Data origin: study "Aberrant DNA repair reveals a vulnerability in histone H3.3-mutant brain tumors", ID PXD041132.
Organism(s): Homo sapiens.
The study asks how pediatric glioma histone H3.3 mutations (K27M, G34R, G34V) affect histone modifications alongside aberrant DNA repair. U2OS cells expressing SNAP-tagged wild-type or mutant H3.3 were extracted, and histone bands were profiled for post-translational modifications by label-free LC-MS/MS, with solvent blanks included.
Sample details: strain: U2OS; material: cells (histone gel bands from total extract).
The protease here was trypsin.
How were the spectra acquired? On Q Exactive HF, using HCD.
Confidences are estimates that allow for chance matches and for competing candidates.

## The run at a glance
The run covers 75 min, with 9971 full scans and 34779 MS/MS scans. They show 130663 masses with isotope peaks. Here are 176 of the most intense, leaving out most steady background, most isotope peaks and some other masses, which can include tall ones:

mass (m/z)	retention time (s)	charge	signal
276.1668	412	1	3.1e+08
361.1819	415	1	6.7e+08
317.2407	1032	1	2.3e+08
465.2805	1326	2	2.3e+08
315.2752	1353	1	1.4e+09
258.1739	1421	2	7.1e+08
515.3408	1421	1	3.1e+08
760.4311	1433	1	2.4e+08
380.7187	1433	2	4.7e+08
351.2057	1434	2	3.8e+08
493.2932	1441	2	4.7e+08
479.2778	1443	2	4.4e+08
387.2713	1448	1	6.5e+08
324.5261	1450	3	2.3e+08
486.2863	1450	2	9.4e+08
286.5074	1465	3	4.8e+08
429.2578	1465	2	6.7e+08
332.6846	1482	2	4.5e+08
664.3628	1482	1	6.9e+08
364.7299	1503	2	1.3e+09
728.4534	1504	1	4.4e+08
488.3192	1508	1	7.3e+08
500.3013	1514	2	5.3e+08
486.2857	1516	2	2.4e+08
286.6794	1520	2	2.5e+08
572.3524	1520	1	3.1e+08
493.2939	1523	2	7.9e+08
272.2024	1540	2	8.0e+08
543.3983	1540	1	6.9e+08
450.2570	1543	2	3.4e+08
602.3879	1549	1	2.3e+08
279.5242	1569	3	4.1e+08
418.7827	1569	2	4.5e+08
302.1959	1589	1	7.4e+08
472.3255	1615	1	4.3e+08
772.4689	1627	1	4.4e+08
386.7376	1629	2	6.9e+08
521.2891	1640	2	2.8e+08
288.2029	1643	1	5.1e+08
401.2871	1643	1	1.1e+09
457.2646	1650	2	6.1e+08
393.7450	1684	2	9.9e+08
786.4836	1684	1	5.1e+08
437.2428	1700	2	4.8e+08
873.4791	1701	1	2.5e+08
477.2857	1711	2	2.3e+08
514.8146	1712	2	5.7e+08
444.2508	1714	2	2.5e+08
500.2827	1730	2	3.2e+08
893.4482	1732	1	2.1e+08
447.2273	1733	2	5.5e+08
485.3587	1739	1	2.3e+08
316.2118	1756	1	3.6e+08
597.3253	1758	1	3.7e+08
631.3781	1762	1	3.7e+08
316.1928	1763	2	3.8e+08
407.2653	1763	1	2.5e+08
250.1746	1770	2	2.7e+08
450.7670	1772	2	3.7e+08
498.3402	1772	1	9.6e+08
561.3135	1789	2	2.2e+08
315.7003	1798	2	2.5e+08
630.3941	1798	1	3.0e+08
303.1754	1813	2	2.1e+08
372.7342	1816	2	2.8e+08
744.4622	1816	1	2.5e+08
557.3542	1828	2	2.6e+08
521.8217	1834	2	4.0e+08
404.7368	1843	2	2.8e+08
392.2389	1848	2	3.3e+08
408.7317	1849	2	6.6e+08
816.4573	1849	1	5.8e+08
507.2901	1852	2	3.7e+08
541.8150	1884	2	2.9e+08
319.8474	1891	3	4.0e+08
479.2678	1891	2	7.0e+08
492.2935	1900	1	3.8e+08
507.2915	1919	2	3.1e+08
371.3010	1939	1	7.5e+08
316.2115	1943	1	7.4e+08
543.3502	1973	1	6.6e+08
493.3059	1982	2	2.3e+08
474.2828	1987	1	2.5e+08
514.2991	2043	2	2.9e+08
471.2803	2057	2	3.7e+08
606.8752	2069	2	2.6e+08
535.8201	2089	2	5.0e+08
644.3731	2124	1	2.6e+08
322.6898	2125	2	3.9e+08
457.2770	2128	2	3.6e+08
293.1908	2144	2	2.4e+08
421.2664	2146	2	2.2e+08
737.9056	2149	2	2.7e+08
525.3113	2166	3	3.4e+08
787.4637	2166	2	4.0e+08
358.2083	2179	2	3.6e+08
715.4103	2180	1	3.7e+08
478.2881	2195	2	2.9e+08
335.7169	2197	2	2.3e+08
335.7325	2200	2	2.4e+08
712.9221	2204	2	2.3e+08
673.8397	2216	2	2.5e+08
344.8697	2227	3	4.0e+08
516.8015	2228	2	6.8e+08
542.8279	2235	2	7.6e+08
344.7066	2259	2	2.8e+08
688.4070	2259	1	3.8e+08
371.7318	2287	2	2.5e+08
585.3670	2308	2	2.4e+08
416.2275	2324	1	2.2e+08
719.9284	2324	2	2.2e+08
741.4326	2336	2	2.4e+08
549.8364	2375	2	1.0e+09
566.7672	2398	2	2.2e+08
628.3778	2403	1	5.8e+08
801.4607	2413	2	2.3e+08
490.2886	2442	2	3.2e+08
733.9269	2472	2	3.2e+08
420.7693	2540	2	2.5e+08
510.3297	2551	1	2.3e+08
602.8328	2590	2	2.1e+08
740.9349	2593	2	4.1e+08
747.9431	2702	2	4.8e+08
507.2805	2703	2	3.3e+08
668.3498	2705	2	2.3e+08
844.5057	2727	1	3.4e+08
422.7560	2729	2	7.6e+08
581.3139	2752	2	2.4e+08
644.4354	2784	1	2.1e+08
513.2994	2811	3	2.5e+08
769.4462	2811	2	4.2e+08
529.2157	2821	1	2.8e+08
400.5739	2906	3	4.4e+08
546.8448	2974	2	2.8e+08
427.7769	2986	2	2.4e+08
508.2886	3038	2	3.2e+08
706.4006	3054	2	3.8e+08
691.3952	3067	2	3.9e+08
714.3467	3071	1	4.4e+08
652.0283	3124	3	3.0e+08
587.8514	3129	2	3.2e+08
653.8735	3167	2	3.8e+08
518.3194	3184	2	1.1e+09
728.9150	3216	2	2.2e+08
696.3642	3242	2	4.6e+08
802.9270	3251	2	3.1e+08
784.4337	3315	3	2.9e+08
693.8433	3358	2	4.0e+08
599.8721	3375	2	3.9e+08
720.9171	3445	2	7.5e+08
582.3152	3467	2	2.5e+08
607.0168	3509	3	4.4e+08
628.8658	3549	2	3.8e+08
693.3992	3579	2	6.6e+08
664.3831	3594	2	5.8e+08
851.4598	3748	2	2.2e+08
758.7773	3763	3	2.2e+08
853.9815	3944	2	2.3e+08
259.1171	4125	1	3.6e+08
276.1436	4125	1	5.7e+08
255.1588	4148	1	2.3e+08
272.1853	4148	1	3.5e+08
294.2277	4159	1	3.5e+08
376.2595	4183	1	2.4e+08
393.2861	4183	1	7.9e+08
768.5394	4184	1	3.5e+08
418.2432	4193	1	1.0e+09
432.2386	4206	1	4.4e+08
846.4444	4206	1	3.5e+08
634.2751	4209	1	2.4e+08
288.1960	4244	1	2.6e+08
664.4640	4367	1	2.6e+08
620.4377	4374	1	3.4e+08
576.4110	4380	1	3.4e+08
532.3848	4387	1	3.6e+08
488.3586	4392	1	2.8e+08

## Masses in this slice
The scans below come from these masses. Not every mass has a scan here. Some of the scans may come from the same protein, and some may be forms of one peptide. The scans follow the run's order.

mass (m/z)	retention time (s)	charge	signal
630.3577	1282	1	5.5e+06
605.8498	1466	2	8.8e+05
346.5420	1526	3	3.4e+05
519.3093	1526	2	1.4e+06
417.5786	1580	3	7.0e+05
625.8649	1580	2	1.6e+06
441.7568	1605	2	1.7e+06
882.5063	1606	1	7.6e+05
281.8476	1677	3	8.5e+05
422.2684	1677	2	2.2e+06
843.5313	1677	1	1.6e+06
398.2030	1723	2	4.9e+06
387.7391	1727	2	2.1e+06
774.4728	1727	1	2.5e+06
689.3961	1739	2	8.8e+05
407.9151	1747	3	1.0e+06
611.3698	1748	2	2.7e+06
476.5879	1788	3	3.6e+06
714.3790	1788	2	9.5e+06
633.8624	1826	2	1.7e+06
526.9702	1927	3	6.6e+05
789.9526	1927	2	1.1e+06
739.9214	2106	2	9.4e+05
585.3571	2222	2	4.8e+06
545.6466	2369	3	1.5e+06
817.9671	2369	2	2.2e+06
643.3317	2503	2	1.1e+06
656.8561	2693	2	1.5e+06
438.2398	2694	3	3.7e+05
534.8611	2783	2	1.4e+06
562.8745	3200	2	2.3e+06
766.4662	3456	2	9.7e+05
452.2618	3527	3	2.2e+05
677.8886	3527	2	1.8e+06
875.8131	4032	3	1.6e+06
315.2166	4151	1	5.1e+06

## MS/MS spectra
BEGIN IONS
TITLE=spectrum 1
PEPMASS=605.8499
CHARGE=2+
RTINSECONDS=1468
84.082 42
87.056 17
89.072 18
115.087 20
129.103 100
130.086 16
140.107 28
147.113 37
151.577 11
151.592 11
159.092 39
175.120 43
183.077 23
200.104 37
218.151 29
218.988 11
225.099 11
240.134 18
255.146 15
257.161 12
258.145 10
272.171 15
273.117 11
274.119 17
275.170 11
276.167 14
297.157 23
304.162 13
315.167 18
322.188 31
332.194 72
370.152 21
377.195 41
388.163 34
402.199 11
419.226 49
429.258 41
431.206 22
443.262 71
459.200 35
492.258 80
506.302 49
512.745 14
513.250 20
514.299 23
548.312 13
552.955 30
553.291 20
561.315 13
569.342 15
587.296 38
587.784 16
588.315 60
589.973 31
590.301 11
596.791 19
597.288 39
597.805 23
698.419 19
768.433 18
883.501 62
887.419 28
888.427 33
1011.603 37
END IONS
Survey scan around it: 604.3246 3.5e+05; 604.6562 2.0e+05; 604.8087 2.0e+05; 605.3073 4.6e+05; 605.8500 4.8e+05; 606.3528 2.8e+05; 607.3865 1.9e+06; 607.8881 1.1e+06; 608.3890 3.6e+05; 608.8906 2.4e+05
Matches:
1. AQKGQK[Propionyl]APAQK (very likely, 90%)
Identified fragments: 84.08: imm. K-NH3 | 129.10: y1-H2O | 130.09: y1-NH3 | 147.11: y1 | 183.08: b2-NH3 | 200.10: b2 | 240.13: internal APA | 257.16: y2-H2O | 258.15: y2-NH3 | 275.17: y2 | 297.16: internal PAQ | 443.26: y4 | 506.30: y9++ | 514.30: y5 | 698.42: y6 | 768.43: b7 | 883.50: y8 | 1011.60: y9

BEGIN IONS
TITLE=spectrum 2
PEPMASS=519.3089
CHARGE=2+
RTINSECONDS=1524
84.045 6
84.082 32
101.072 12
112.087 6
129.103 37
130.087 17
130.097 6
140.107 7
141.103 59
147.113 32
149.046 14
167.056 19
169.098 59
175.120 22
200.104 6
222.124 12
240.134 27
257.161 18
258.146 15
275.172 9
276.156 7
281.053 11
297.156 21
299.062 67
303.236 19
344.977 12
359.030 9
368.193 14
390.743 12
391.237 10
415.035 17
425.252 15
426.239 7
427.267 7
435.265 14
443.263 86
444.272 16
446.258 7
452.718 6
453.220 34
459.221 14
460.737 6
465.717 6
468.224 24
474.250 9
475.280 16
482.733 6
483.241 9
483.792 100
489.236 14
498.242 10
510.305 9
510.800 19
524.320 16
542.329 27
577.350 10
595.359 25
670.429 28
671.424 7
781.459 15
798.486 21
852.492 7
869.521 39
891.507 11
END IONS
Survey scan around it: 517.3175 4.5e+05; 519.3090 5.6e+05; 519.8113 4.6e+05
Matches:
1. APAQKVPAQK (near certain, 99%)
Identified fragments: 84.05: imm. Q-NH3 | 84.08: imm. K-NH3 | 101.07: imm. Q | 129.10: y1-H2O | 130.09: y1-NH3 | 141.10: a2 | 147.11: y1 | 169.10: b2 | 200.10: internal AQ | 222.12: b3-H2O | 240.13: b3 | 257.16: y2-H2O | 258.15: y2-NH3 | 275.17: y2 | 297.16: internal PAQ | 368.19: b4 | 391.24: y7-NH3++ | 425.25: y4-H2O | 426.24: y4-NH3 | 427.27: internal AQKV | 435.27: y8++ | 443.26: y4 | 446.26: b9++ | 475.28: y9-NH3++ | 483.79: y9++ | 510.31: parent-H2O++ | 510.80: parent-NH3++ | 524.32: internal PAQKV | 542.33: y5 | 577.35: b6-H2O | 595.36: b6 | 670.43: y6 | 781.46: y7-NH3 | 798.49: y7 | 852.49: y8-NH3 | 869.52: y8 | 891.51: b9

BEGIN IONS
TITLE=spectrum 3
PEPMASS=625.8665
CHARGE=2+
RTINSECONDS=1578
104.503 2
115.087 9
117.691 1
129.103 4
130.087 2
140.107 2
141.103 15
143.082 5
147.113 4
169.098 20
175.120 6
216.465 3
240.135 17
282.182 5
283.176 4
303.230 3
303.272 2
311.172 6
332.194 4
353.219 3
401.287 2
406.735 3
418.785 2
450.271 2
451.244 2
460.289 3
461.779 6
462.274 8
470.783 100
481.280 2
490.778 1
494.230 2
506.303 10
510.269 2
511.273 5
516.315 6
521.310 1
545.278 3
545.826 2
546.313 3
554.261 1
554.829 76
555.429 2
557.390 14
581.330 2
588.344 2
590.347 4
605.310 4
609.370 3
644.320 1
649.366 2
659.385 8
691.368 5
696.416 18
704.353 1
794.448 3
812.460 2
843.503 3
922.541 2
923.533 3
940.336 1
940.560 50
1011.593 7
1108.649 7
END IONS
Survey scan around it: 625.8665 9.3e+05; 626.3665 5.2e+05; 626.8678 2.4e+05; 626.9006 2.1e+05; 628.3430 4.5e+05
Matches:
1. AAPAPK[Propionyl]AQKGQK (very likely, 90%)
Identified fragments: 115.09: a2 | 129.10: y1-H2O | 130.09: y1-NH3 | 141.10: internal AP-CO | 143.08: b2 | 147.11: y1 | 169.10: internal AP | 240.14: b3 | 282.18: internal PK[Propionyl] | 283.18: a4 | 311.17: b4 | 332.19: y3 | 353.22: internal APK[Propionyl] | 450.27: internal PAPK[Propionyl] | 460.29: y4 | 462.27: y8-NH3++ | 470.78: y8++ | 481.28: internal PK[Propionyl]AQ | 506.30: y9++ | 521.31: internal PAPK[Propionyl]A | 546.31: y10-NH3++ | 554.83: y10++ | 588.34: y5 | 590.35: y11++ | 609.37: internal PK[Propionyl]AQK | 649.37: internal PAPK[Propionyl]AQ | 659.39: y6 | 843.50: y7 | 923.53: y8-NH3 | 940.56: y8 | 1011.59: y9 | 1108.65: y10

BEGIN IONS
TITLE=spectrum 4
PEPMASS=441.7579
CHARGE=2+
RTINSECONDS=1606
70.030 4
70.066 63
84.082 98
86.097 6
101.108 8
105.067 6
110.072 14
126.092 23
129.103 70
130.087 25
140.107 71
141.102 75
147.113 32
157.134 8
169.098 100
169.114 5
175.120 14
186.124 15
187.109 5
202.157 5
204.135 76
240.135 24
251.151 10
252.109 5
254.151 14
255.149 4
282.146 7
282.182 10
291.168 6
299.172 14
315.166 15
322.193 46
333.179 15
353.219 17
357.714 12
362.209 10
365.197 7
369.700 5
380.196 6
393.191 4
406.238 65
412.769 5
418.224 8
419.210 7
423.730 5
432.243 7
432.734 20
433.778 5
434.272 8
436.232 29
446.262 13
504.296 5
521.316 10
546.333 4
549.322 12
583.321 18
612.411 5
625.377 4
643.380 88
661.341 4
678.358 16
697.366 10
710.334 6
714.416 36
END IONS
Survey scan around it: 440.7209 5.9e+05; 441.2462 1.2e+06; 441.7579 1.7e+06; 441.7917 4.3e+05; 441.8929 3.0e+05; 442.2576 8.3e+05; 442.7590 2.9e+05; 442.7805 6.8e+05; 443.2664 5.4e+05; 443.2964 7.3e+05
Matches:
1. APAPK[Propionyl]ASGK (very likely, 90%)
Identified fragments: 70.07: imm. P | 84.08: imm. K-NH3 | 101.11: imm. K | 129.10: y1-H2O | 130.09: y1-NH3 | 141.10: a2 | 147.11: y1 | 169.10: b2 | 186.12: y2-H2O | 187.11: y2-NH3 | 204.14: y2 | 240.14: b3 | 282.18: internal PK[Propionyl] | 291.17: y3 | 322.19: y6++ | 353.22: internal APK[Propionyl] | 357.71: y7++ | 362.21: y4 | 406.24: y8++ | 521.32: b5 | 546.33: y5 | 643.38: y6 | 714.42: y7

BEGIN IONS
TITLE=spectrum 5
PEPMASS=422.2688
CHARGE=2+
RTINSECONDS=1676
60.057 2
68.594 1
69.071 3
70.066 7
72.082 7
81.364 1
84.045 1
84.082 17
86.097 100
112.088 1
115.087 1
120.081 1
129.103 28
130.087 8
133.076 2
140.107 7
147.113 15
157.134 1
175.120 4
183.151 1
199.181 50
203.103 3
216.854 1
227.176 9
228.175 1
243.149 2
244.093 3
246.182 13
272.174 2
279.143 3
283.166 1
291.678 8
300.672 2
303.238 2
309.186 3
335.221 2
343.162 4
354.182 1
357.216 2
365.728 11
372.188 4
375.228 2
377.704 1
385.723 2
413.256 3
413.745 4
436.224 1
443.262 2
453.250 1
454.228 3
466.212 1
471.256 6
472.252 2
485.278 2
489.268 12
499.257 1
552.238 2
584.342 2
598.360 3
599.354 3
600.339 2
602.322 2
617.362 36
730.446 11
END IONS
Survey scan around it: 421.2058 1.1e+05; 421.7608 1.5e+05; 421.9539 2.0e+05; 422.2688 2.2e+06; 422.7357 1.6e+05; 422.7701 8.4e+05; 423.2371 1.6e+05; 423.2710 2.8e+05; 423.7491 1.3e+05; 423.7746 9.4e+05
Matches:
1. IIKNEVK (near certain, 99%)
Identified fragments: 72.08: imm. V | 84.05: imm. E-H2O | 84.08: imm. K-NH3 | 86.10: imm. L/I | 129.10: y1-H2O | 130.09: y1-NH3 | 147.11: y1 | 199.18: a2 | 227.18: b2 | 244.09: internal NE | 246.18: y2 | 300.67: y5-NH3++ | 309.19: y5++ | 343.16: internal NEV | 357.22: y3-H2O | 365.73: y6++ | 372.19: internal KNE | 375.23: y3 | 471.26: y4-H2O | 489.27: y4 | 598.36: b5 | 599.35: y5-H2O | 600.34: y5-NH3 | 617.36: y5 | 730.45: y6

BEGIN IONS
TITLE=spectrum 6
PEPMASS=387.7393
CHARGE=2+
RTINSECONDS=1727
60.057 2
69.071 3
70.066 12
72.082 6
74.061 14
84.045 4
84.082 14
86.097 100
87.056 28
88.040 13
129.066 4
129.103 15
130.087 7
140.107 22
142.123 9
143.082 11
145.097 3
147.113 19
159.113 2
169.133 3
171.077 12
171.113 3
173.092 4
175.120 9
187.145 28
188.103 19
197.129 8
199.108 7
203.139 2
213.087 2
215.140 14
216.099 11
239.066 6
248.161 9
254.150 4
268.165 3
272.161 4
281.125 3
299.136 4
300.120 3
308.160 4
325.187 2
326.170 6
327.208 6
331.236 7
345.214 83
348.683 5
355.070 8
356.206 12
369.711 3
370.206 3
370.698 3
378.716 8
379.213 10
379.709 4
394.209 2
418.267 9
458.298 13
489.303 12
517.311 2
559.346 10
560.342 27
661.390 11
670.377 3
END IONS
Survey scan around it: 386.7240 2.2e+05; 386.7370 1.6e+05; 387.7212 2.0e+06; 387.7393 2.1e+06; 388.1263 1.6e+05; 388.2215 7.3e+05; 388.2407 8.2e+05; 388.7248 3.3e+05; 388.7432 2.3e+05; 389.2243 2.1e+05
Matches:
1. ITAASK[Propionyl]K (very likely, 90%)
Identified fragments: 74.06: imm. T | 84.08: imm. K-NH3 | 86.10: imm. L/I | 129.10: y1-H2O | 130.09: y1-NH3 | 147.11: y1 | 187.15: a2 | 197.13: b2-H2O | 215.14: b2 | 268.17: b3-H2O | 272.16: y5-NH3++ | 331.24: y2 | 418.27: y3 | 489.30: y4 | 560.34: y5 | 661.39: y6

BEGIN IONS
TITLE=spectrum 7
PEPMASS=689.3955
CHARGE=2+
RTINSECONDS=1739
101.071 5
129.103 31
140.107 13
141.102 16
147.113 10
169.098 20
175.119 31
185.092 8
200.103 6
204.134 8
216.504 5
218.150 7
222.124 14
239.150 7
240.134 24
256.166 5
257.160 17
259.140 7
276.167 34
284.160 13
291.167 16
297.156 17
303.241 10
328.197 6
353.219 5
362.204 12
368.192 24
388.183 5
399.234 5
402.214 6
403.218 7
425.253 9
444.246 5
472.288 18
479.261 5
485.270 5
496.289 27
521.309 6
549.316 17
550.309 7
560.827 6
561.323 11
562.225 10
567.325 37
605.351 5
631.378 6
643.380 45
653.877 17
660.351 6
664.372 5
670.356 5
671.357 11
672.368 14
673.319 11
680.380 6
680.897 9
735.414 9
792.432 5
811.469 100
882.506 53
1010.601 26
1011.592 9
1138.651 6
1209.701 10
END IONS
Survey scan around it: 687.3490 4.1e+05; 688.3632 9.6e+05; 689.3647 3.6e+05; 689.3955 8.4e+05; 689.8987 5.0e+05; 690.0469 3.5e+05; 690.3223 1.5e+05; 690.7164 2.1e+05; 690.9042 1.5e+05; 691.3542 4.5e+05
Against scan 4, this peptide measures about 495.28 Da heavier. The peaks in common include that scan's b2, b3, y1, y2, y3, y4 and y6. Moved by the same mass, divided by the ion's charge: scan 4's y7 to 1209.70 (y12 here), y7++ to 605.35 (y12++ here), y8++ to 653.88 (y13++ here).
Matches:
1. APAQKAPAPK[Propionyl]ASGK (very likely, 90%)
Identified fragments: 101.07: imm. Q | 129.10: y1-H2O | 141.10: a2 | 147.11: y1 | 169.10: b2 | 200.10: internal AQ | 204.13: y2 | 222.12: b3-H2O | 240.13: b3 | 256.17: internal K[Propionyl]A | 257.16: internal QK | 291.17: y3 | 297.16: internal PAQ | 328.20: internal AQK | 353.22: internal APK[Propionyl] | 362.20: y4 | 368.19: b4 | 399.23: internal AQKA | 425.25: internal PAQK | 479.26: b5-NH3 | 496.29: b5 | 521.31: internal PAPK[Propionyl]A | 549.32: b6-H2O | 560.83: y11-H2O++ | 561.32: y11-NH3++ | 567.33: b6 | 605.35: y12++ | 643.38: y6 | 653.88: y13++ | 664.37: b7 | 735.41: b8 | 811.47: y8 | 882.51: y9 | 1010.60: y10 | 1138.65: y11 | 1209.70: y12

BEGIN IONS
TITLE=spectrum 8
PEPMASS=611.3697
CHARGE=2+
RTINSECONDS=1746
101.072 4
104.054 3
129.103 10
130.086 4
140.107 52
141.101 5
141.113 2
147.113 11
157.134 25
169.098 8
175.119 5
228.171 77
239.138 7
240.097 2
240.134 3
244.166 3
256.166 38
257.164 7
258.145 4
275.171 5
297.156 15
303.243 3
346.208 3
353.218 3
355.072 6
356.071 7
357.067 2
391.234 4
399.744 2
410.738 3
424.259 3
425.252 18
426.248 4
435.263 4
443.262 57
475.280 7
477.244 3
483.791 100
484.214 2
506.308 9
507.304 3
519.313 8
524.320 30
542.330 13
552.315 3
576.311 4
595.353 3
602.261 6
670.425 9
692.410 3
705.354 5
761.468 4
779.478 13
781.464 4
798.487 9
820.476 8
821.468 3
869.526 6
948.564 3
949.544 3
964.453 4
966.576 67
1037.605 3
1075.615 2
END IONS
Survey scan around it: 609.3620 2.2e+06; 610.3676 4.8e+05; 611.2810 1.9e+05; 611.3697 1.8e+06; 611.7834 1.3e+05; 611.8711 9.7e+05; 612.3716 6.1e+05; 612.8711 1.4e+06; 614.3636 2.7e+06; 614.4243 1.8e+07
Relative to scan 2, this peptide measures about 184.12 Da heavier. Recurring here: that scan's y2, y4, y5, y6, y7, y8, y8++ and y9++. Shifted by that mass: scan 2's b2 to 353.22 (b3 here), b3 to 424.26 (b4 here), b4 to 552.32 (b5 here), b6 to 779.48 (b7 here).
Matches:
1. K[Propionyl]APAQKVPAQK (very likely, 90%)
Identified fragments: 101.07: imm. Q | 129.10: y1-H2O | 130.09: y1-NH3 | 141.10: internal AP-CO | 147.11: y1 | 157.13: a1 | 169.10: internal AP | 228.17: a2 | 239.14: b2-NH3 | 240.13: internal APA | 256.17: b2 | 258.15: y2-NH3 | 275.17: y2 | 297.16: internal PAQ | 346.21: y3 | 353.22: b3 | 391.23: y7-NH3++ | 399.74: y7++ | 424.26: b4 | 425.25: y4-H2O | 435.26: y8++ | 443.26: y4 | 475.28: y9-NH3++ | 483.79: y9++ | 519.31: y10++ | 524.32: a5 | 542.33: y5 | 552.32: b5 | 670.43: y6 | 761.47: b7-H2O | 779.48: b7 | 781.46: y7-NH3 | 798.49: y7 | 869.53: y8 | 949.54: y9-NH3 | 966.58: y9 | 1037.61: y10

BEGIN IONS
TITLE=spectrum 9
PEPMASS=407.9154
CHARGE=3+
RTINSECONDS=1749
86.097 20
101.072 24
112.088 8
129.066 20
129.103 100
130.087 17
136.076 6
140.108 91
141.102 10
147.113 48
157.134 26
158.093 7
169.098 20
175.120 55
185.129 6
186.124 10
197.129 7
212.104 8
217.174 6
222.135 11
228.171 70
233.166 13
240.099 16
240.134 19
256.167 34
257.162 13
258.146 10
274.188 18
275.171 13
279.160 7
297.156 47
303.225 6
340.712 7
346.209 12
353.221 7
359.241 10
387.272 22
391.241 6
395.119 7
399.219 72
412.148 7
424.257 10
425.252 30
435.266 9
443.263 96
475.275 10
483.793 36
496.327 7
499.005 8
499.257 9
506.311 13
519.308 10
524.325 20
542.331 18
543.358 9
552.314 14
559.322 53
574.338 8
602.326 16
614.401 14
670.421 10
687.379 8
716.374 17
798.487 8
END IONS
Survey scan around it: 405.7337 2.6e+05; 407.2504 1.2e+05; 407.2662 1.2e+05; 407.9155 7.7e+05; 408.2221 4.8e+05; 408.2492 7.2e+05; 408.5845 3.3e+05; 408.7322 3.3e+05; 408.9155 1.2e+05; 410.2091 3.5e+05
The same neutral mass as scan 8, at another charge and at about the same time. A modification may sit on another residue here, which would move the fragments between the two sites. Shared peaks include scan 8's y3, y4, y5, y6, y7, y8++, y9++ and y10++.
Matches:
1. [Propionyl]-KAPAQKVPAQK (likely, 65%)
2. K[Propionyl]APAQKVPAQK (long shot, 25%)
The peaks do not settle the modification site.
Identified fragments (first sequence): 101.07: imm. Q | 129.10: y1-H2O | 130.09: y1-NH3 | 147.11: y1 | 157.13: a1 | 185.13: b1 | 222.14: y4++ | 228.17: a2 | 240.13: internal APA | 256.17: b2 | 257.16: y2-H2O | 258.15: y2-NH3 | 275.17: y2 | 297.16: internal PAQ | 340.71: b6++ | 346.21: y3 | 353.22: b3 | 424.26: b4 | 425.25: y4-H2O | 435.27: y8++ | 443.26: y4 | 475.28: y9-NH3++ | 483.79: y9++ | 519.31: y10++ | 524.33: a5 | 542.33: y5 | 552.31: b5 | 670.42: y6 | 798.49: y7

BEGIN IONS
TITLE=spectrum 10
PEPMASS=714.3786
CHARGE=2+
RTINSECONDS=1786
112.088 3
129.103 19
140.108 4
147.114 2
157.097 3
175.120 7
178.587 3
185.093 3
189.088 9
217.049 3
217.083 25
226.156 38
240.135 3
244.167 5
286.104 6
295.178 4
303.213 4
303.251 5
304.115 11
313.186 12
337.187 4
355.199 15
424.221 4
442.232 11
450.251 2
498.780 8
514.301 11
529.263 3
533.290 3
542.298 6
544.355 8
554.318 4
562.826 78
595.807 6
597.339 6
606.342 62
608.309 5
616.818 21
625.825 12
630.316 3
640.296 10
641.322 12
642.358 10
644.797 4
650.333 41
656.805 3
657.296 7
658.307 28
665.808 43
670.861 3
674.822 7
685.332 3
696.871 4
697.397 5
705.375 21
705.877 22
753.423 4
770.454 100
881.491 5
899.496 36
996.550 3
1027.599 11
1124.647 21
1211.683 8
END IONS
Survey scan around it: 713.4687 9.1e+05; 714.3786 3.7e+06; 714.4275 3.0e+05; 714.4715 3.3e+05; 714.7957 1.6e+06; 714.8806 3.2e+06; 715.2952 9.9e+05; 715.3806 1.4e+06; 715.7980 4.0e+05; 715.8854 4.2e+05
Matches:
1. SESPKEPEQLRK (near certain, 99%)
Identified fragments: 112.09: imm. R-NH3 | 129.10: y1-H2O | 147.11: y1 | 157.10: internal SP-CO | 185.09: internal SP | 189.09: a2 | 217.08: b2 | 226.16: internal PK | 286.10: b3-H2O | 295.18: internal SPK-H2O | 303.21: y2 | 304.12: b3 | 313.19: internal SPK | 337.19: internal PKE-H2O | 355.20: internal PKE | 442.23: internal ESPK | 450.25: y7++ | 514.30: y8++ | 529.26: b5 | 544.36: y4 | 554.32: y9-NH3++ | 562.83: y9++ | 597.34: y10-H2O++ | 606.34: y10++ | 640.30: b6-H2O | 641.32: b11++ | 658.31: b6 | 670.86: y11++ | 705.38: parent-H2O++ | 705.88: parent-H2O++ M+1 | 753.42: y6-NH3 | 770.45: y6 | 881.49: y7-H2O | 899.50: y7 | 1027.60: y8 | 1124.65: y9 | 1211.68: y10

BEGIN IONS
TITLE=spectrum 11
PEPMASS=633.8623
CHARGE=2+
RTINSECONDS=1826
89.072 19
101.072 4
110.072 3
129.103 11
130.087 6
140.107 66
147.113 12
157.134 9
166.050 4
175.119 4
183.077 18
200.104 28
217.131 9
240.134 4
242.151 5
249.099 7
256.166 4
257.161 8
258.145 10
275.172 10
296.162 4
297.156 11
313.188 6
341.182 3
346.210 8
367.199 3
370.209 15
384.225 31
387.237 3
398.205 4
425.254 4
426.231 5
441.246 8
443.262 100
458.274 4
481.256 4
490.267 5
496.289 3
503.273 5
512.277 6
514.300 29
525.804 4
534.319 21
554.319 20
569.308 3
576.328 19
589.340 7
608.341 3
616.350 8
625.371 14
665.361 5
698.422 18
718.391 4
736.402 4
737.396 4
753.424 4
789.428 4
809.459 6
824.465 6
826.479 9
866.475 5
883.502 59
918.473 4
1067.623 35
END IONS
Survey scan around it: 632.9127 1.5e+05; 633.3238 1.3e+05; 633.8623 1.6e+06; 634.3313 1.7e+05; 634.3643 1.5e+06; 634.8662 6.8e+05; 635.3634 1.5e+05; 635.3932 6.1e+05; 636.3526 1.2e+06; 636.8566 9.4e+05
Against scan 1, the neutral mass is about 56.02 Da heavier. The peaks in common include scan 1's b2, y1, y2, y4, y5, y6 and y8. Shifted by that mass, divided by the ion's charge: scan 1's b7 to 824.47, y9 to 1067.62, y9++ to 534.32.
Matches:
1. AQK[Propionyl]GQK[Propionyl]APAQK (very likely, 90%)
Identified fragments: 101.07: imm. Q | 129.10: y1-H2O | 130.09: y1-NH3 | 147.11: y1 | 183.08: b2-NH3 | 200.10: b2 | 240.13: internal APA | 242.15: internal K[Propionyl]G | 256.17: internal K[Propionyl]A | 257.16: y2-H2O | 258.15: y2-NH3 | 275.17: y2 | 297.16: internal PAQ | 313.19: internal QK[Propionyl] | 346.21: y3 | 367.20: b3-NH3 | 370.21: internal QK[Propionyl]G | 384.23: b3 | 425.25: y4-H2O | 441.25: b4 | 443.26: y4 | 514.30: y5 | 525.80: y9-NH3++ | 534.32: y9++ | 569.31: b5 | 698.42: y6 | 736.40: b6-NH3 | 753.42: b6 | 809.46: y7-NH3 | 824.47: b7 | 826.48: y7 | 866.48: y8-NH3 | 883.50: y8 | 1067.62: y9

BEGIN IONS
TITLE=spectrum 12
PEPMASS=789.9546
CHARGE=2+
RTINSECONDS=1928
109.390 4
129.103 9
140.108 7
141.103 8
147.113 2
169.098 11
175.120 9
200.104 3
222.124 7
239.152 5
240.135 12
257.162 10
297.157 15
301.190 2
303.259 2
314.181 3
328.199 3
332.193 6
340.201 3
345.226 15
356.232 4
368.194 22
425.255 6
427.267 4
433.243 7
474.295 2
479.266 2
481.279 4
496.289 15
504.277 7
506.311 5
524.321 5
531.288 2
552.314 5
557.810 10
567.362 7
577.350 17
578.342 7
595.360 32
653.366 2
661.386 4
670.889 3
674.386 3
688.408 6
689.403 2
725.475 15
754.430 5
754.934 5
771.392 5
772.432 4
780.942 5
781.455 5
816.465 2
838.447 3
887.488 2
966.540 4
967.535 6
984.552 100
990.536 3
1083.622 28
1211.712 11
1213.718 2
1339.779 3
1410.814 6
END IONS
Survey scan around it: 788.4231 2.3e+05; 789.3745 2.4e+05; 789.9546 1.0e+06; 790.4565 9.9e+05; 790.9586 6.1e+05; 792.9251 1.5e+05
Against scan 2, the neutral mass is about 541.29 Da heavier. Shared peaks include that scan's b2, b3, b4, b6 and y1. Moved by the same mass: scan 2's y2 to 816.47 (y7 here), y4 to 984.55 (y9 here), y5 to 1083.62 (y10 here), y6 to 1211.71 (y11 here), y7 to 1339.78 (y12 here).
Matches:
1. APAQKVPAQK[Propionyl]ATGQK (very likely, 90%)
Identified fragments: 129.10: y1-H2O | 141.10: a2 | 147.11: y1 | 169.10: b2 | 200.10: internal AQ | 222.12: b3-H2O | 240.14: b3 | 257.16: y2-H2O | 297.16: internal PAQ | 314.18: y3-H2O | 328.20: internal AQK | 332.19: y3 | 340.20: a4 | 356.23: internal QKV | 368.19: b4 | 425.26: internal PAQK | 427.27: internal AQKV | 433.24: y4 | 479.27: b5-NH3 | 481.28: internal PAQK[Propionyl] | 496.29: b5 | 504.28: y5 | 524.32: internal PAQKV | 552.31: internal PAQK[Propionyl]A | 567.36: a6 | 577.35: b6-H2O | 595.36: b6 | 653.37: internal PAQK[Propionyl]AT | 661.39: y12-H2O++ | 688.41: y6 | 754.43: y14++ | 754.93: y14++ M+1 | 780.94: parent-H2O++ | 816.47: y7 | 887.49: y8 | 966.54: y9-H2O | 967.54: y9-NH3 | 984.55: y9 | 1083.62: y10 | 1211.71: y11 | 1339.78: y12 | 1410.81: y13

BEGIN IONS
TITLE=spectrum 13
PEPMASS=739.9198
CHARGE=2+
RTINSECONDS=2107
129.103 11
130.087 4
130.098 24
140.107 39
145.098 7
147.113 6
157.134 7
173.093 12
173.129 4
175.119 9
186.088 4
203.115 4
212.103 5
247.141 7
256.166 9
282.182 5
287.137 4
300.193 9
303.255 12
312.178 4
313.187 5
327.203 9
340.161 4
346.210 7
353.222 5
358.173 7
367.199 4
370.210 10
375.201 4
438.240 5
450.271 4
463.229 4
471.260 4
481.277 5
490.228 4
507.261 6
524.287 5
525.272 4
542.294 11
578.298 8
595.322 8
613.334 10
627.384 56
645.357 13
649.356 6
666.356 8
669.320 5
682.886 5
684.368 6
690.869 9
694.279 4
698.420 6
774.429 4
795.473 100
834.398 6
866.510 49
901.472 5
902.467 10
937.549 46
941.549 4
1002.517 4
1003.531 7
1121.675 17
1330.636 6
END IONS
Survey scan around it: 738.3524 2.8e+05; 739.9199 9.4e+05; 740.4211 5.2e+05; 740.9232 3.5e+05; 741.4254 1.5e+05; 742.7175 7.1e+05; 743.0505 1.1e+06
Matches:
1. ATGQK[Propionyl]AAPAPK[Propionyl]AQK (very likely, 90%)
Identified fragments: 129.10: y1-H2O | 130.09: y1-NH3 | 145.10: a2 | 147.11: y1 | 173.09: b2 | 186.09: internal GQ | 212.10: b3-H2O | 256.17: internal K[Propionyl]A | 282.18: internal PK[Propionyl] | 287.14: internal TGQ | 313.19: internal QK[Propionyl] | 327.20: internal K[Propionyl]AA | 340.16: b4-H2O | 346.21: y3 | 353.22: internal APK[Propionyl] | 358.17: b4 | 370.21: internal GQK[Propionyl] | 450.27: internal PAPK[Propionyl] | 471.26: internal TGQK[Propionyl] | 481.28: internal PK[Propionyl]AQ | 524.29: b5-H2O | 525.27: b5-NH3 | 542.29: b5 | 595.32: b6-H2O | 613.33: b6 | 627.38: y5 | 666.36: b7-H2O | 684.37: b7 | 698.42: y6 | 795.47: y7 | 866.51: y8 | 937.55: y9 | 1121.68: y10

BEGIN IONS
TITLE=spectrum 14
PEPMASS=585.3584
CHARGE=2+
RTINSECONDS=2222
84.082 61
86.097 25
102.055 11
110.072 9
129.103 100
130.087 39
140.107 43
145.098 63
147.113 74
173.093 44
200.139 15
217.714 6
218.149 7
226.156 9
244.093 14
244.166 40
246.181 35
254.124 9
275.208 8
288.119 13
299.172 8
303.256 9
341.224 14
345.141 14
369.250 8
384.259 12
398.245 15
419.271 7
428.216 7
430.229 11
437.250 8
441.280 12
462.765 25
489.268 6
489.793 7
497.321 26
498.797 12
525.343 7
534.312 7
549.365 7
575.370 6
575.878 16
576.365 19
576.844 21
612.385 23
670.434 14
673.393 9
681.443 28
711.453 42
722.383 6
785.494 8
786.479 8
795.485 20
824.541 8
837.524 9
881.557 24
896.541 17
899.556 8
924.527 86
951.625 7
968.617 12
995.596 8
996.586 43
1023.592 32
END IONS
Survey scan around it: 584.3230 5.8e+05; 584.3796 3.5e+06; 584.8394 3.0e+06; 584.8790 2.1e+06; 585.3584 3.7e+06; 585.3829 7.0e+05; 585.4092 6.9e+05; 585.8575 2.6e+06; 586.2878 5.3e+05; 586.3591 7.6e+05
Against scan 5, this peptide measures about 326.18 Da heavier. Shared peaks include scan 5's y1, y2 and y4. Shifted by that mass: that scan's b5 to 924.53 (b7 here).
Matches:
1. NRIIK[Propionyl]NEVK (very likely, 90%)
Identified fragments: 84.08: imm. K-NH3 | 86.10: imm. L/I | 102.06: imm. E | 129.10: y1-H2O | 130.09: y1-NH3 | 147.11: y1 | 246.18: y2 | 254.12: b2-NH3 | 341.22: b5++ | 398.25: b6++ | 428.22: internal K[Propionyl]NE | 441.28: y7-H2O++ | 462.77: b7++ | 489.27: y4 | 497.32: b4 | 525.34: internal IIK[Propionyl]N | 576.84: parent-NH3++ | 673.39: y5 | 681.44: b5 | 786.48: y6 | 795.49: b6 | 881.56: y7-H2O | 899.56: y7 | 924.53: b7 | 995.60: a8 | 1023.59: b8

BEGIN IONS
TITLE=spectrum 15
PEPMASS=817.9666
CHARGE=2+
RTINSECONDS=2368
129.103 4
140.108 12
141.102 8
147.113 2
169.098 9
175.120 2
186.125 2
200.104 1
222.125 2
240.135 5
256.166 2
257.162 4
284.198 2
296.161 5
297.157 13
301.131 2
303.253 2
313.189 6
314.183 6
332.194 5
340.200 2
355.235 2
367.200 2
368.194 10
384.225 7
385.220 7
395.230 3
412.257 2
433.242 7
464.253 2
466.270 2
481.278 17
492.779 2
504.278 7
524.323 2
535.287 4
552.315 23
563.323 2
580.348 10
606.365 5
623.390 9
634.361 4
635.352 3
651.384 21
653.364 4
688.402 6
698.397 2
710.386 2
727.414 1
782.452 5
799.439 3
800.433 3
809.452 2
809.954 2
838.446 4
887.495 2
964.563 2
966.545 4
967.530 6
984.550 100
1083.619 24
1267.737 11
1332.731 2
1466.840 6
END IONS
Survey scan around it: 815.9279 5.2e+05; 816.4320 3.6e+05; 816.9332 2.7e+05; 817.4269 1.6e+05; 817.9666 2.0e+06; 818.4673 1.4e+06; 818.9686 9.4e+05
Relative to scan 12, the neutral mass is about 56.02 Da heavier. Shared peaks include that scan's y1, y3, y4, y5, y6, y8, y9 and y10. Shifted by that mass, divided by the ion's charge: that scan's b5 to 552.32, b6 to 651.38, y11 to 1267.74, y13 to 1466.84, y14++ to 782.45.
Matches:
1. APAQK[Propionyl]VPAQK[Propionyl]ATGQK (very likely, 90%)
Identified fragments: 129.10: y1-H2O | 141.10: a2 | 147.11: y1 | 169.10: b2 | 200.10: internal AQ | 222.13: b3-H2O | 240.14: b3 | 256.17: internal K[Propionyl]A | 257.16: y2-H2O | 284.20: internal K[Propionyl]V | 297.16: internal PAQ | 313.19: internal QK[Propionyl] | 314.18: y3-H2O | 332.19: y3 | 340.20: a4 | 368.19: b4 | 384.23: internal AQK[Propionyl] | 412.26: internal QK[Propionyl]V | 433.24: y4 | 481.28: internal PAQK[Propionyl] | 492.78: y9++ | 504.28: y5 | 524.32: a5 | 535.29: b5-NH3 | 552.32: b5 | 580.35: internal PAQK[Propionyl]V | 623.39: a6 | 651.38: b6 | 653.36: internal PAQK[Propionyl]AT | 688.40: y6 | 698.40: y12++ | 782.45: y14++ | 799.44: y7-NH3 | 809.45: parent-NH3++ | 809.95: parent-NH3++ M+1 | 887.50: y8 | 966.55: y9-H2O | 967.53: y9-NH3 | 984.55: y9 | 1083.62: y10 | 1267.74: y11 | 1466.84: y13

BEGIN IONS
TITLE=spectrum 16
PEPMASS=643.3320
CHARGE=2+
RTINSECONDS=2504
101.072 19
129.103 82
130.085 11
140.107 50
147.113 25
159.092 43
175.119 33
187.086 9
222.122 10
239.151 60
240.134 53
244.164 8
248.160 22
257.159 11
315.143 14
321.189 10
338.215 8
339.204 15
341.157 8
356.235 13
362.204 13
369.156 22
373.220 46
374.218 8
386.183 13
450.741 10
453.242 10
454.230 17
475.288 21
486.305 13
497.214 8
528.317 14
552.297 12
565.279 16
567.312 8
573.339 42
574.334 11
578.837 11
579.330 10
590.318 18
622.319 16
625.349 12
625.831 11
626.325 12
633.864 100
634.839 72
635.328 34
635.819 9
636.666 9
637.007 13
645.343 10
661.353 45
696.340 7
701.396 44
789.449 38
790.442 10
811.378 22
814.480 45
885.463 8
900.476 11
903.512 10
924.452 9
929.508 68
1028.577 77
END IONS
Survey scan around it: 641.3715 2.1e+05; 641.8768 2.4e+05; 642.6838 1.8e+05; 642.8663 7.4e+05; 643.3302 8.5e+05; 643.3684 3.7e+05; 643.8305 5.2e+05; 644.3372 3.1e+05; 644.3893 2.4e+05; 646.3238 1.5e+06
Matches:
1. [Gln->pyro-Glu]-QAWQKADINTK (near certain, 99%)
Identified fragments: 101.07: imm. Q | 129.10: y1-H2O | 130.09: y1-NH3 | 147.11: y1 | 159.09: imm. W | 248.16: y2 | 341.16: a3 | 362.20: y3 | 369.16: b3 | 386.18: internal AWQ | 450.74: y8-NH3++ | 475.29: y4 | 497.21: b4 | 552.30: y9++ | 590.32: y5 | 661.35: y6 | 696.34: b6 | 789.45: y7 | 811.38: b7 | 900.48: y8-NH3 | 924.45: b8
Likely interfering peptide: QKVDLQSLPTR, charge 2, m/z 642.87; its peaks: 175.12: y1 | 257.16: b2 | 373.22: y3 | 486.31: y4 | 573.34: y5 | 701.40: y6 | 814.48: y7 | 929.51: y8 | 1028.58: y9

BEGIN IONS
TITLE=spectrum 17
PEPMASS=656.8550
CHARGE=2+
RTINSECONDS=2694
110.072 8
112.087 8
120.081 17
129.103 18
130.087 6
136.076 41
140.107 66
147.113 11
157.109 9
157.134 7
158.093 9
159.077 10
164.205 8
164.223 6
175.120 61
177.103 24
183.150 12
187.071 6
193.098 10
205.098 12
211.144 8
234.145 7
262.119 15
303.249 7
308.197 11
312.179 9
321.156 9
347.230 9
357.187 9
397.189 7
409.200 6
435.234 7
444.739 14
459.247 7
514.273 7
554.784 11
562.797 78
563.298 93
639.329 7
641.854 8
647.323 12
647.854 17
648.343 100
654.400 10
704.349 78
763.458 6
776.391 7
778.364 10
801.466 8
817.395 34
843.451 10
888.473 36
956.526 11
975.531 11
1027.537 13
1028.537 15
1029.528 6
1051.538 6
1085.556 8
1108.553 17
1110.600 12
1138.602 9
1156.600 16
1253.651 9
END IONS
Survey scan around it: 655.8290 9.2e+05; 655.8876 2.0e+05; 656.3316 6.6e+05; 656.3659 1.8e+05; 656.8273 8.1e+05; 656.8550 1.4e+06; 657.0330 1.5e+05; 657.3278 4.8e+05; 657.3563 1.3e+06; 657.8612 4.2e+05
Matches:
1. RAEIK[Propionyl]FSSYR (very likely, 90%)
Identified fragments: 112.09: imm. R-NH3 | 120.08: imm. F | 136.08: imm. Y | 157.11: y1-H2O | 158.09: y1-NH3 | 175.12: y1 | 321.16: y2-NH3 | 357.19: b3 | 647.85: parent-H2O++ | 648.34: parent-NH3++ | 654.40: b5 | 801.47: b6 | 843.45: y6 | 956.53: y7 | 975.53: b8 | 1085.56: y8 | 1110.60: a9 | 1138.60: b9 | 1156.60: y9

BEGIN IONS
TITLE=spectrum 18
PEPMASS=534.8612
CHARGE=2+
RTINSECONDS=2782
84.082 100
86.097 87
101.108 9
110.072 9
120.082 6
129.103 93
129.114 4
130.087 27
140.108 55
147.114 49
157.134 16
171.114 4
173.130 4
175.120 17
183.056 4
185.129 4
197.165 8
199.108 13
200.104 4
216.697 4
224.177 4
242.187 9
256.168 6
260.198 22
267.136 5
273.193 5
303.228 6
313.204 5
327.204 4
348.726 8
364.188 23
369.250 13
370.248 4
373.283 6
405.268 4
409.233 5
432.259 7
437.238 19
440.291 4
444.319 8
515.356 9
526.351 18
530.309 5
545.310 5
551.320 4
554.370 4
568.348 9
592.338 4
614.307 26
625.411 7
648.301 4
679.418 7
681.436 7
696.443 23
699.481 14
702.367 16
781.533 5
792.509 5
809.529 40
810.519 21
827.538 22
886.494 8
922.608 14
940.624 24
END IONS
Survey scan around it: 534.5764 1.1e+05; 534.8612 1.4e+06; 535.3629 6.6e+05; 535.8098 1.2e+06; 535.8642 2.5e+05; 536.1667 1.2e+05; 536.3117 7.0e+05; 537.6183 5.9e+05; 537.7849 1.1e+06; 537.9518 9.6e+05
Matches:
1. KLQK[Propionyl]AALLK (very likely, 90%)
Identified fragments: 84.08: imm. K-NH3 | 86.10: imm. L/I | 101.11: a1 | 129.10: y1-H2O | 130.09: y1-NH3 | 147.11: y1 | 157.13: internal AL-CO | 185.13: internal AL | 224.18: b2-H2O | 242.19: b2 | 256.17: internal K[Propionyl]A | 260.20: y2 | 313.20: b5++ | 327.20: internal K[Propionyl]AA | 348.73: b6++ | 369.25: internal AALL | 370.25: b3 | 373.28: y3 | 405.27: b7++ | 440.29: internal K[Propionyl]AAL | 444.32: y4 | 515.36: y5 | 526.35: parent-NH3++ | 554.37: b4 | 625.41: b5 | 679.42: b6-NH3 | 696.44: b6 | 699.48: y6 | 781.53: a7 | 792.51: b7-NH3 | 809.53: b7 | 810.52: y7-NH3 | 827.54: y7 | 922.61: b8 | 940.62: y8

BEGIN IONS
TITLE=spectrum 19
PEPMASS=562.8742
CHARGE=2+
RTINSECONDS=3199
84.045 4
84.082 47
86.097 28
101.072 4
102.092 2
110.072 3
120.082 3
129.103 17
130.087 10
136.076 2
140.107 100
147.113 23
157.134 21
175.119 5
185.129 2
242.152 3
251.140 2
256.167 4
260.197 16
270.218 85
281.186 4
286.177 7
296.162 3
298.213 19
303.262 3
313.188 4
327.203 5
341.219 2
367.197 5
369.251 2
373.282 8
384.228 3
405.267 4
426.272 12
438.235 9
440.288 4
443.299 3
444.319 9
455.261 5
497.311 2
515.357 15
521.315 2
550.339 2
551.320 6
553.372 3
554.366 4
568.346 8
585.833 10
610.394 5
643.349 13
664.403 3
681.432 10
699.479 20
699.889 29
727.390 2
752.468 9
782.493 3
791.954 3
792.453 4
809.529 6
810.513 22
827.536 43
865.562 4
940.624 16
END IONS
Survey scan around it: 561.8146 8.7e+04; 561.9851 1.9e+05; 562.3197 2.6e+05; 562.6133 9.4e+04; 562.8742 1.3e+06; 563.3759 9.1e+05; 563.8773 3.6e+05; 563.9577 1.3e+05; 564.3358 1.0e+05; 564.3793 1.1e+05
Relative to scan 18, the neutral mass is about 56.03 Da heavier. Recurring here: that scan's y1, y2, y3, y4, y5, y6, y7 and y8. Shifted by that mass, divided by the ion's charge: that scan's b2 to 298.21, b3 to 426.27, b4 to 610.39, b5 to 681.43, b5++ to 341.22.
Matches:
1. K[Propionyl]LQK[Propionyl]AALLK (very likely, 85%)
2. [Propionyl]-KLQK[Propionyl]AALLK (long shot, 5%)
The peaks do not settle the modification site.
Identified fragments (first sequence): 84.05: imm. Q-NH3 | 84.08: imm. K-NH3 | 86.10: imm. L/I | 101.07: imm. Q | 129.10: y1-H2O | 130.09: y1-NH3 | 147.11: y1 | 157.13: a1 | 185.13: internal AL | 242.15: internal LQ | 256.17: internal K[Propionyl]A | 260.20: y2 | 270.22: a2 | 281.19: b2-NH3 | 298.21: b2 | 313.19: internal QK[Propionyl] | 327.20: internal K[Propionyl]AA | 341.22: b5++ | 369.25: internal AALL | 373.28: y3 | 384.23: internal QK[Propionyl]A | 426.27: b3 | 440.29: internal K[Propionyl]AAL | 444.32: y4 | 455.26: internal QK[Propionyl]AA | 497.31: internal LQK[Propionyl]A | 515.36: y5 | 554.37: parent-NH3++ | 610.39: b4 | 664.40: b5-NH3 | 681.43: b5 | 699.48: y6 | 752.47: b6 | 810.51: y7-NH3 | 827.54: y7 | 940.62: y8

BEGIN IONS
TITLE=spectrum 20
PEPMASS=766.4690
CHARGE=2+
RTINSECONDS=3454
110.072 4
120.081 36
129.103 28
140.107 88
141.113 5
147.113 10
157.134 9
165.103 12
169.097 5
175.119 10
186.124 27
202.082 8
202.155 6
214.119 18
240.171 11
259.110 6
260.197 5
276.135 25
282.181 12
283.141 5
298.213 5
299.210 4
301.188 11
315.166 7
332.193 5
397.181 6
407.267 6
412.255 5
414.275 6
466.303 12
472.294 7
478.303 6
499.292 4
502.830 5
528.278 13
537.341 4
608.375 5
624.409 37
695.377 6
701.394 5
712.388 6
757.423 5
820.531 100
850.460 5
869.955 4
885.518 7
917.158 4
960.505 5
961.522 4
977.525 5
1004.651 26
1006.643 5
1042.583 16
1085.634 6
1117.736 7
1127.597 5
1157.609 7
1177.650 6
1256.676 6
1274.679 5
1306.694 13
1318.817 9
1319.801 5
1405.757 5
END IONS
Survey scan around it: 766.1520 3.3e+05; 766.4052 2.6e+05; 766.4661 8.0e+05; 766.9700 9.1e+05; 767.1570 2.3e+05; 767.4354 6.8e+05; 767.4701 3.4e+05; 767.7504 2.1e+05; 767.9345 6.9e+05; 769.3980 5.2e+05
Matches:
1. NVSNLK[Propionyl]PVPLIGPK (very likely, 90%)
Identified fragments: 129.10: y1-H2O | 147.11: y1 | 186.12: a2 | 214.12: b2 | 283.14: b3-H2O | 301.19: y3 | 315.17: internal SNL | 397.18: b4-H2O | 407.27: internal PVPL | 412.26: internal NLK[Propionyl] | 414.28: y4 | 478.30: internal K[Propionyl]PVP | 499.29: internal SNLK[Propionyl] | 502.83: y9++ | 528.28: b5 | 624.41: y6 | 695.38: b6-NH3 | 820.53: y8 | 1004.65: y9 | 1117.74: y10 | 1318.82: y12

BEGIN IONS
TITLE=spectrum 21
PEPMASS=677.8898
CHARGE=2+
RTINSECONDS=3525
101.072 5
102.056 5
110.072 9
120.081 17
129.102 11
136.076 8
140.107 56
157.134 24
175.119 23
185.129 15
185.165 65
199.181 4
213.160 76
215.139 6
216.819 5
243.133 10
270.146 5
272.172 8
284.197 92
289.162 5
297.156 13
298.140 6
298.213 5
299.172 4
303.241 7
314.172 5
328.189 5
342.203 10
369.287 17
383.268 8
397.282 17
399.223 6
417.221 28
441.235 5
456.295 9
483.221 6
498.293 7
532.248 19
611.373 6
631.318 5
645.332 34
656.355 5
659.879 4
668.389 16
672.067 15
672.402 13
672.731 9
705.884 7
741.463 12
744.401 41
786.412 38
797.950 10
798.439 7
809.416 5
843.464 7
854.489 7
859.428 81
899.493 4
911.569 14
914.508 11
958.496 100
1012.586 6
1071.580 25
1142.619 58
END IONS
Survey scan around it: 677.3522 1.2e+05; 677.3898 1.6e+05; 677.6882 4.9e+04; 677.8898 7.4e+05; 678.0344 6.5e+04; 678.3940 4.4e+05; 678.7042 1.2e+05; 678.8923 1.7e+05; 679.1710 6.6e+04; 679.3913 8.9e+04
Matches:
1. LVAIVDVIDQNR (near certain, 99%)
Identified fragments: 101.07: imm. Q | 157.13: internal AI-CO | 175.12: y1 | 185.13: internal AI | 185.17: a2 | 213.16: b2 | 284.20: b3 | 289.16: y2 | 314.17: internal VDV | 328.19: internal IVD | 369.29: a4 | 383.27: internal VAIV | 397.28: b4 | 399.22: internal AIVD | 417.22: y3 | 532.25: y4 | 611.37: b6 | 645.33: y5 | 744.40: y6 | 859.43: y7 | 958.50: y8 | 1071.58: y9 | 1142.62: y10

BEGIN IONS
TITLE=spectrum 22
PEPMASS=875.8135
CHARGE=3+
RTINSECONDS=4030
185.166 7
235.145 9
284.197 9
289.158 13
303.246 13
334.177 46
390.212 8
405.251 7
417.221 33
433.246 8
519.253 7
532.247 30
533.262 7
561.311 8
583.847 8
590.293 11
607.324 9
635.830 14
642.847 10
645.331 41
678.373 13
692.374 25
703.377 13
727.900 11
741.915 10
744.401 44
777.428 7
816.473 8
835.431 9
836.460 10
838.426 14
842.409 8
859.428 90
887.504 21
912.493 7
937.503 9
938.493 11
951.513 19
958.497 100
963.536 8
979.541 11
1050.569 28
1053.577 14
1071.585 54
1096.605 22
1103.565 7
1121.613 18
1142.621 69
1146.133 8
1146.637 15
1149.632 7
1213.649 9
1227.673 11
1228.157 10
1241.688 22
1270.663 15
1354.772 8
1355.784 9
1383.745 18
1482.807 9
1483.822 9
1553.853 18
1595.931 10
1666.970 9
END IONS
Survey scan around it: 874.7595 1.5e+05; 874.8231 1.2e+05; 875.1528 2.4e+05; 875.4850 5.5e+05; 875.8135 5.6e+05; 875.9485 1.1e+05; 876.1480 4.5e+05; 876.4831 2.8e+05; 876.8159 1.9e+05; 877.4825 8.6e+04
Matches:
1. VAYVSFGPHAGK[Propionyl]LVAIVDVIDQNR selected as M+1 (very likely, 90%)
Identified fragments: 284.20: internal LVA | 289.16: y2 | 334.18: b3 | 405.25: a4 | 417.22: y3 | 433.25: b4 | 532.25: y4 | 635.83: b12++ | 645.33: y5 | 692.37: b13++ | 741.92: b14++ | 744.40: y6 | 777.43: b15++ | 842.41: y7-NH3 | 859.43: y7 | 958.50: y8 | 979.54: y18++ | 1053.58: y9-H2O | 1071.59: y9 | 1096.61: y20++ | 1142.62: y10 | 1146.13: y21++ | 1146.64: y21++ M+1 | 1227.67: y22++ | 1241.69: y11 | 1270.66: b12 | 1354.77: y12 | 1355.78: y12 M+1 | 1383.75: b13 | 1482.81: b14 | 1483.82: b14 M+1 | 1553.85: b15 | 1595.93: y14 | 1666.97: y15

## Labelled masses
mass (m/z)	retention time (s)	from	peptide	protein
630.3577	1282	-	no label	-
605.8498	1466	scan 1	AQKGQK[Propionyl]APAQK	RPL14
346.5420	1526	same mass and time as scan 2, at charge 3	APAQKVPAQK	RPL14
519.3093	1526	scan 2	APAQKVPAQK	RPL14
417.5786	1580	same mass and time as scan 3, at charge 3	AAPAPK[Propionyl]AQKGQK	RPL14
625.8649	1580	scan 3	AAPAPK[Propionyl]AQKGQK	RPL14
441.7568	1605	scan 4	APAPK[Propionyl]ASGK	RPL14
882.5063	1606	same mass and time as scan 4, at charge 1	APAPK[Propionyl]ASGK	RPL14
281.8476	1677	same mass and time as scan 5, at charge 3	IIKNEVK	RPL14
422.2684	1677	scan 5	IIKNEVK	RPL14
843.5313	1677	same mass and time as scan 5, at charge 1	IIKNEVK	RPL14
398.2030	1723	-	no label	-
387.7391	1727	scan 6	ITAASK[Propionyl]K	RPL14
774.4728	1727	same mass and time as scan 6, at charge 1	ITAASK[Propionyl]K	RPL14
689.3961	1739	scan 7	APAQKAPAPK[Propionyl]ASGK	RPL14
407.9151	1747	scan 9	[Propionyl]-KAPAQKVPAQK (site uncertain)	RPL14
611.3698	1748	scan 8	K[Propionyl]APAQKVPAQK	RPL14
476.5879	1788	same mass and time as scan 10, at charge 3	SESPKEPEQLRK	HNRNPA1 (or a close relative)
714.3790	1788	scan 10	SESPKEPEQLRK	HNRNPA1 (or a close relative)
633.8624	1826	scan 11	AQK[Propionyl]GQK[Propionyl]APAQK	RPL14
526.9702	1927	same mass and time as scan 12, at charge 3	APAQKVPAQK[Propionyl]ATGQK	RPL14
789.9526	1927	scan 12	APAQKVPAQK[Propionyl]ATGQK	RPL14
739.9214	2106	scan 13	ATGQK[Propionyl]AAPAPK[Propionyl]AQK	RPL14
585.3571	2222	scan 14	NRIIK[Propionyl]NEVK	RPL14
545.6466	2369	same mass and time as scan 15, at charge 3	APAQK[Propionyl]VPAQK[Propionyl]ATGQK	RPL14
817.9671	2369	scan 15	APAQK[Propionyl]VPAQK[Propionyl]ATGQK	RPL14
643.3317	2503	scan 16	[Gln->pyro-Glu]-QAWQKADINTK	RPL14
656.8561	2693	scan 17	RAEIK[Propionyl]FSSYR	PTGES2
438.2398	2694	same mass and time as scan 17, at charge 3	RAEIK[Propionyl]FSSYR	PTGES2
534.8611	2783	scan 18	KLQK[Propionyl]AALLK	RPL14
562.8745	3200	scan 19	K[Propionyl]LQK[Propionyl]AALLK (site uncertain)	RPL14
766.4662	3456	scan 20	NVSNLK[Propionyl]PVPLIGPK	SCCPDH
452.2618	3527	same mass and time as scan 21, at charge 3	LVAIVDVIDQNR	RPL14
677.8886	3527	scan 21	LVAIVDVIDQNR	RPL14
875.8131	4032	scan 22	VAYVSFGPHAGK[Propionyl]LVAIVDVIDQNR selected as M+1	RPL14
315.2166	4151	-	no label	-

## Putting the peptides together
- Scans 1, 2, 3, 4, 5, 6, 7, 8, 9, 11, 12, 13, 14, 15, 16, 18, 19, 21 and 22: 15 peptides of Large ribosomal subunit protein eL14 (RPL14, P50914). These scans cover residues 12-35, 75-85, 120-137 and 166-213 of its 215 residues.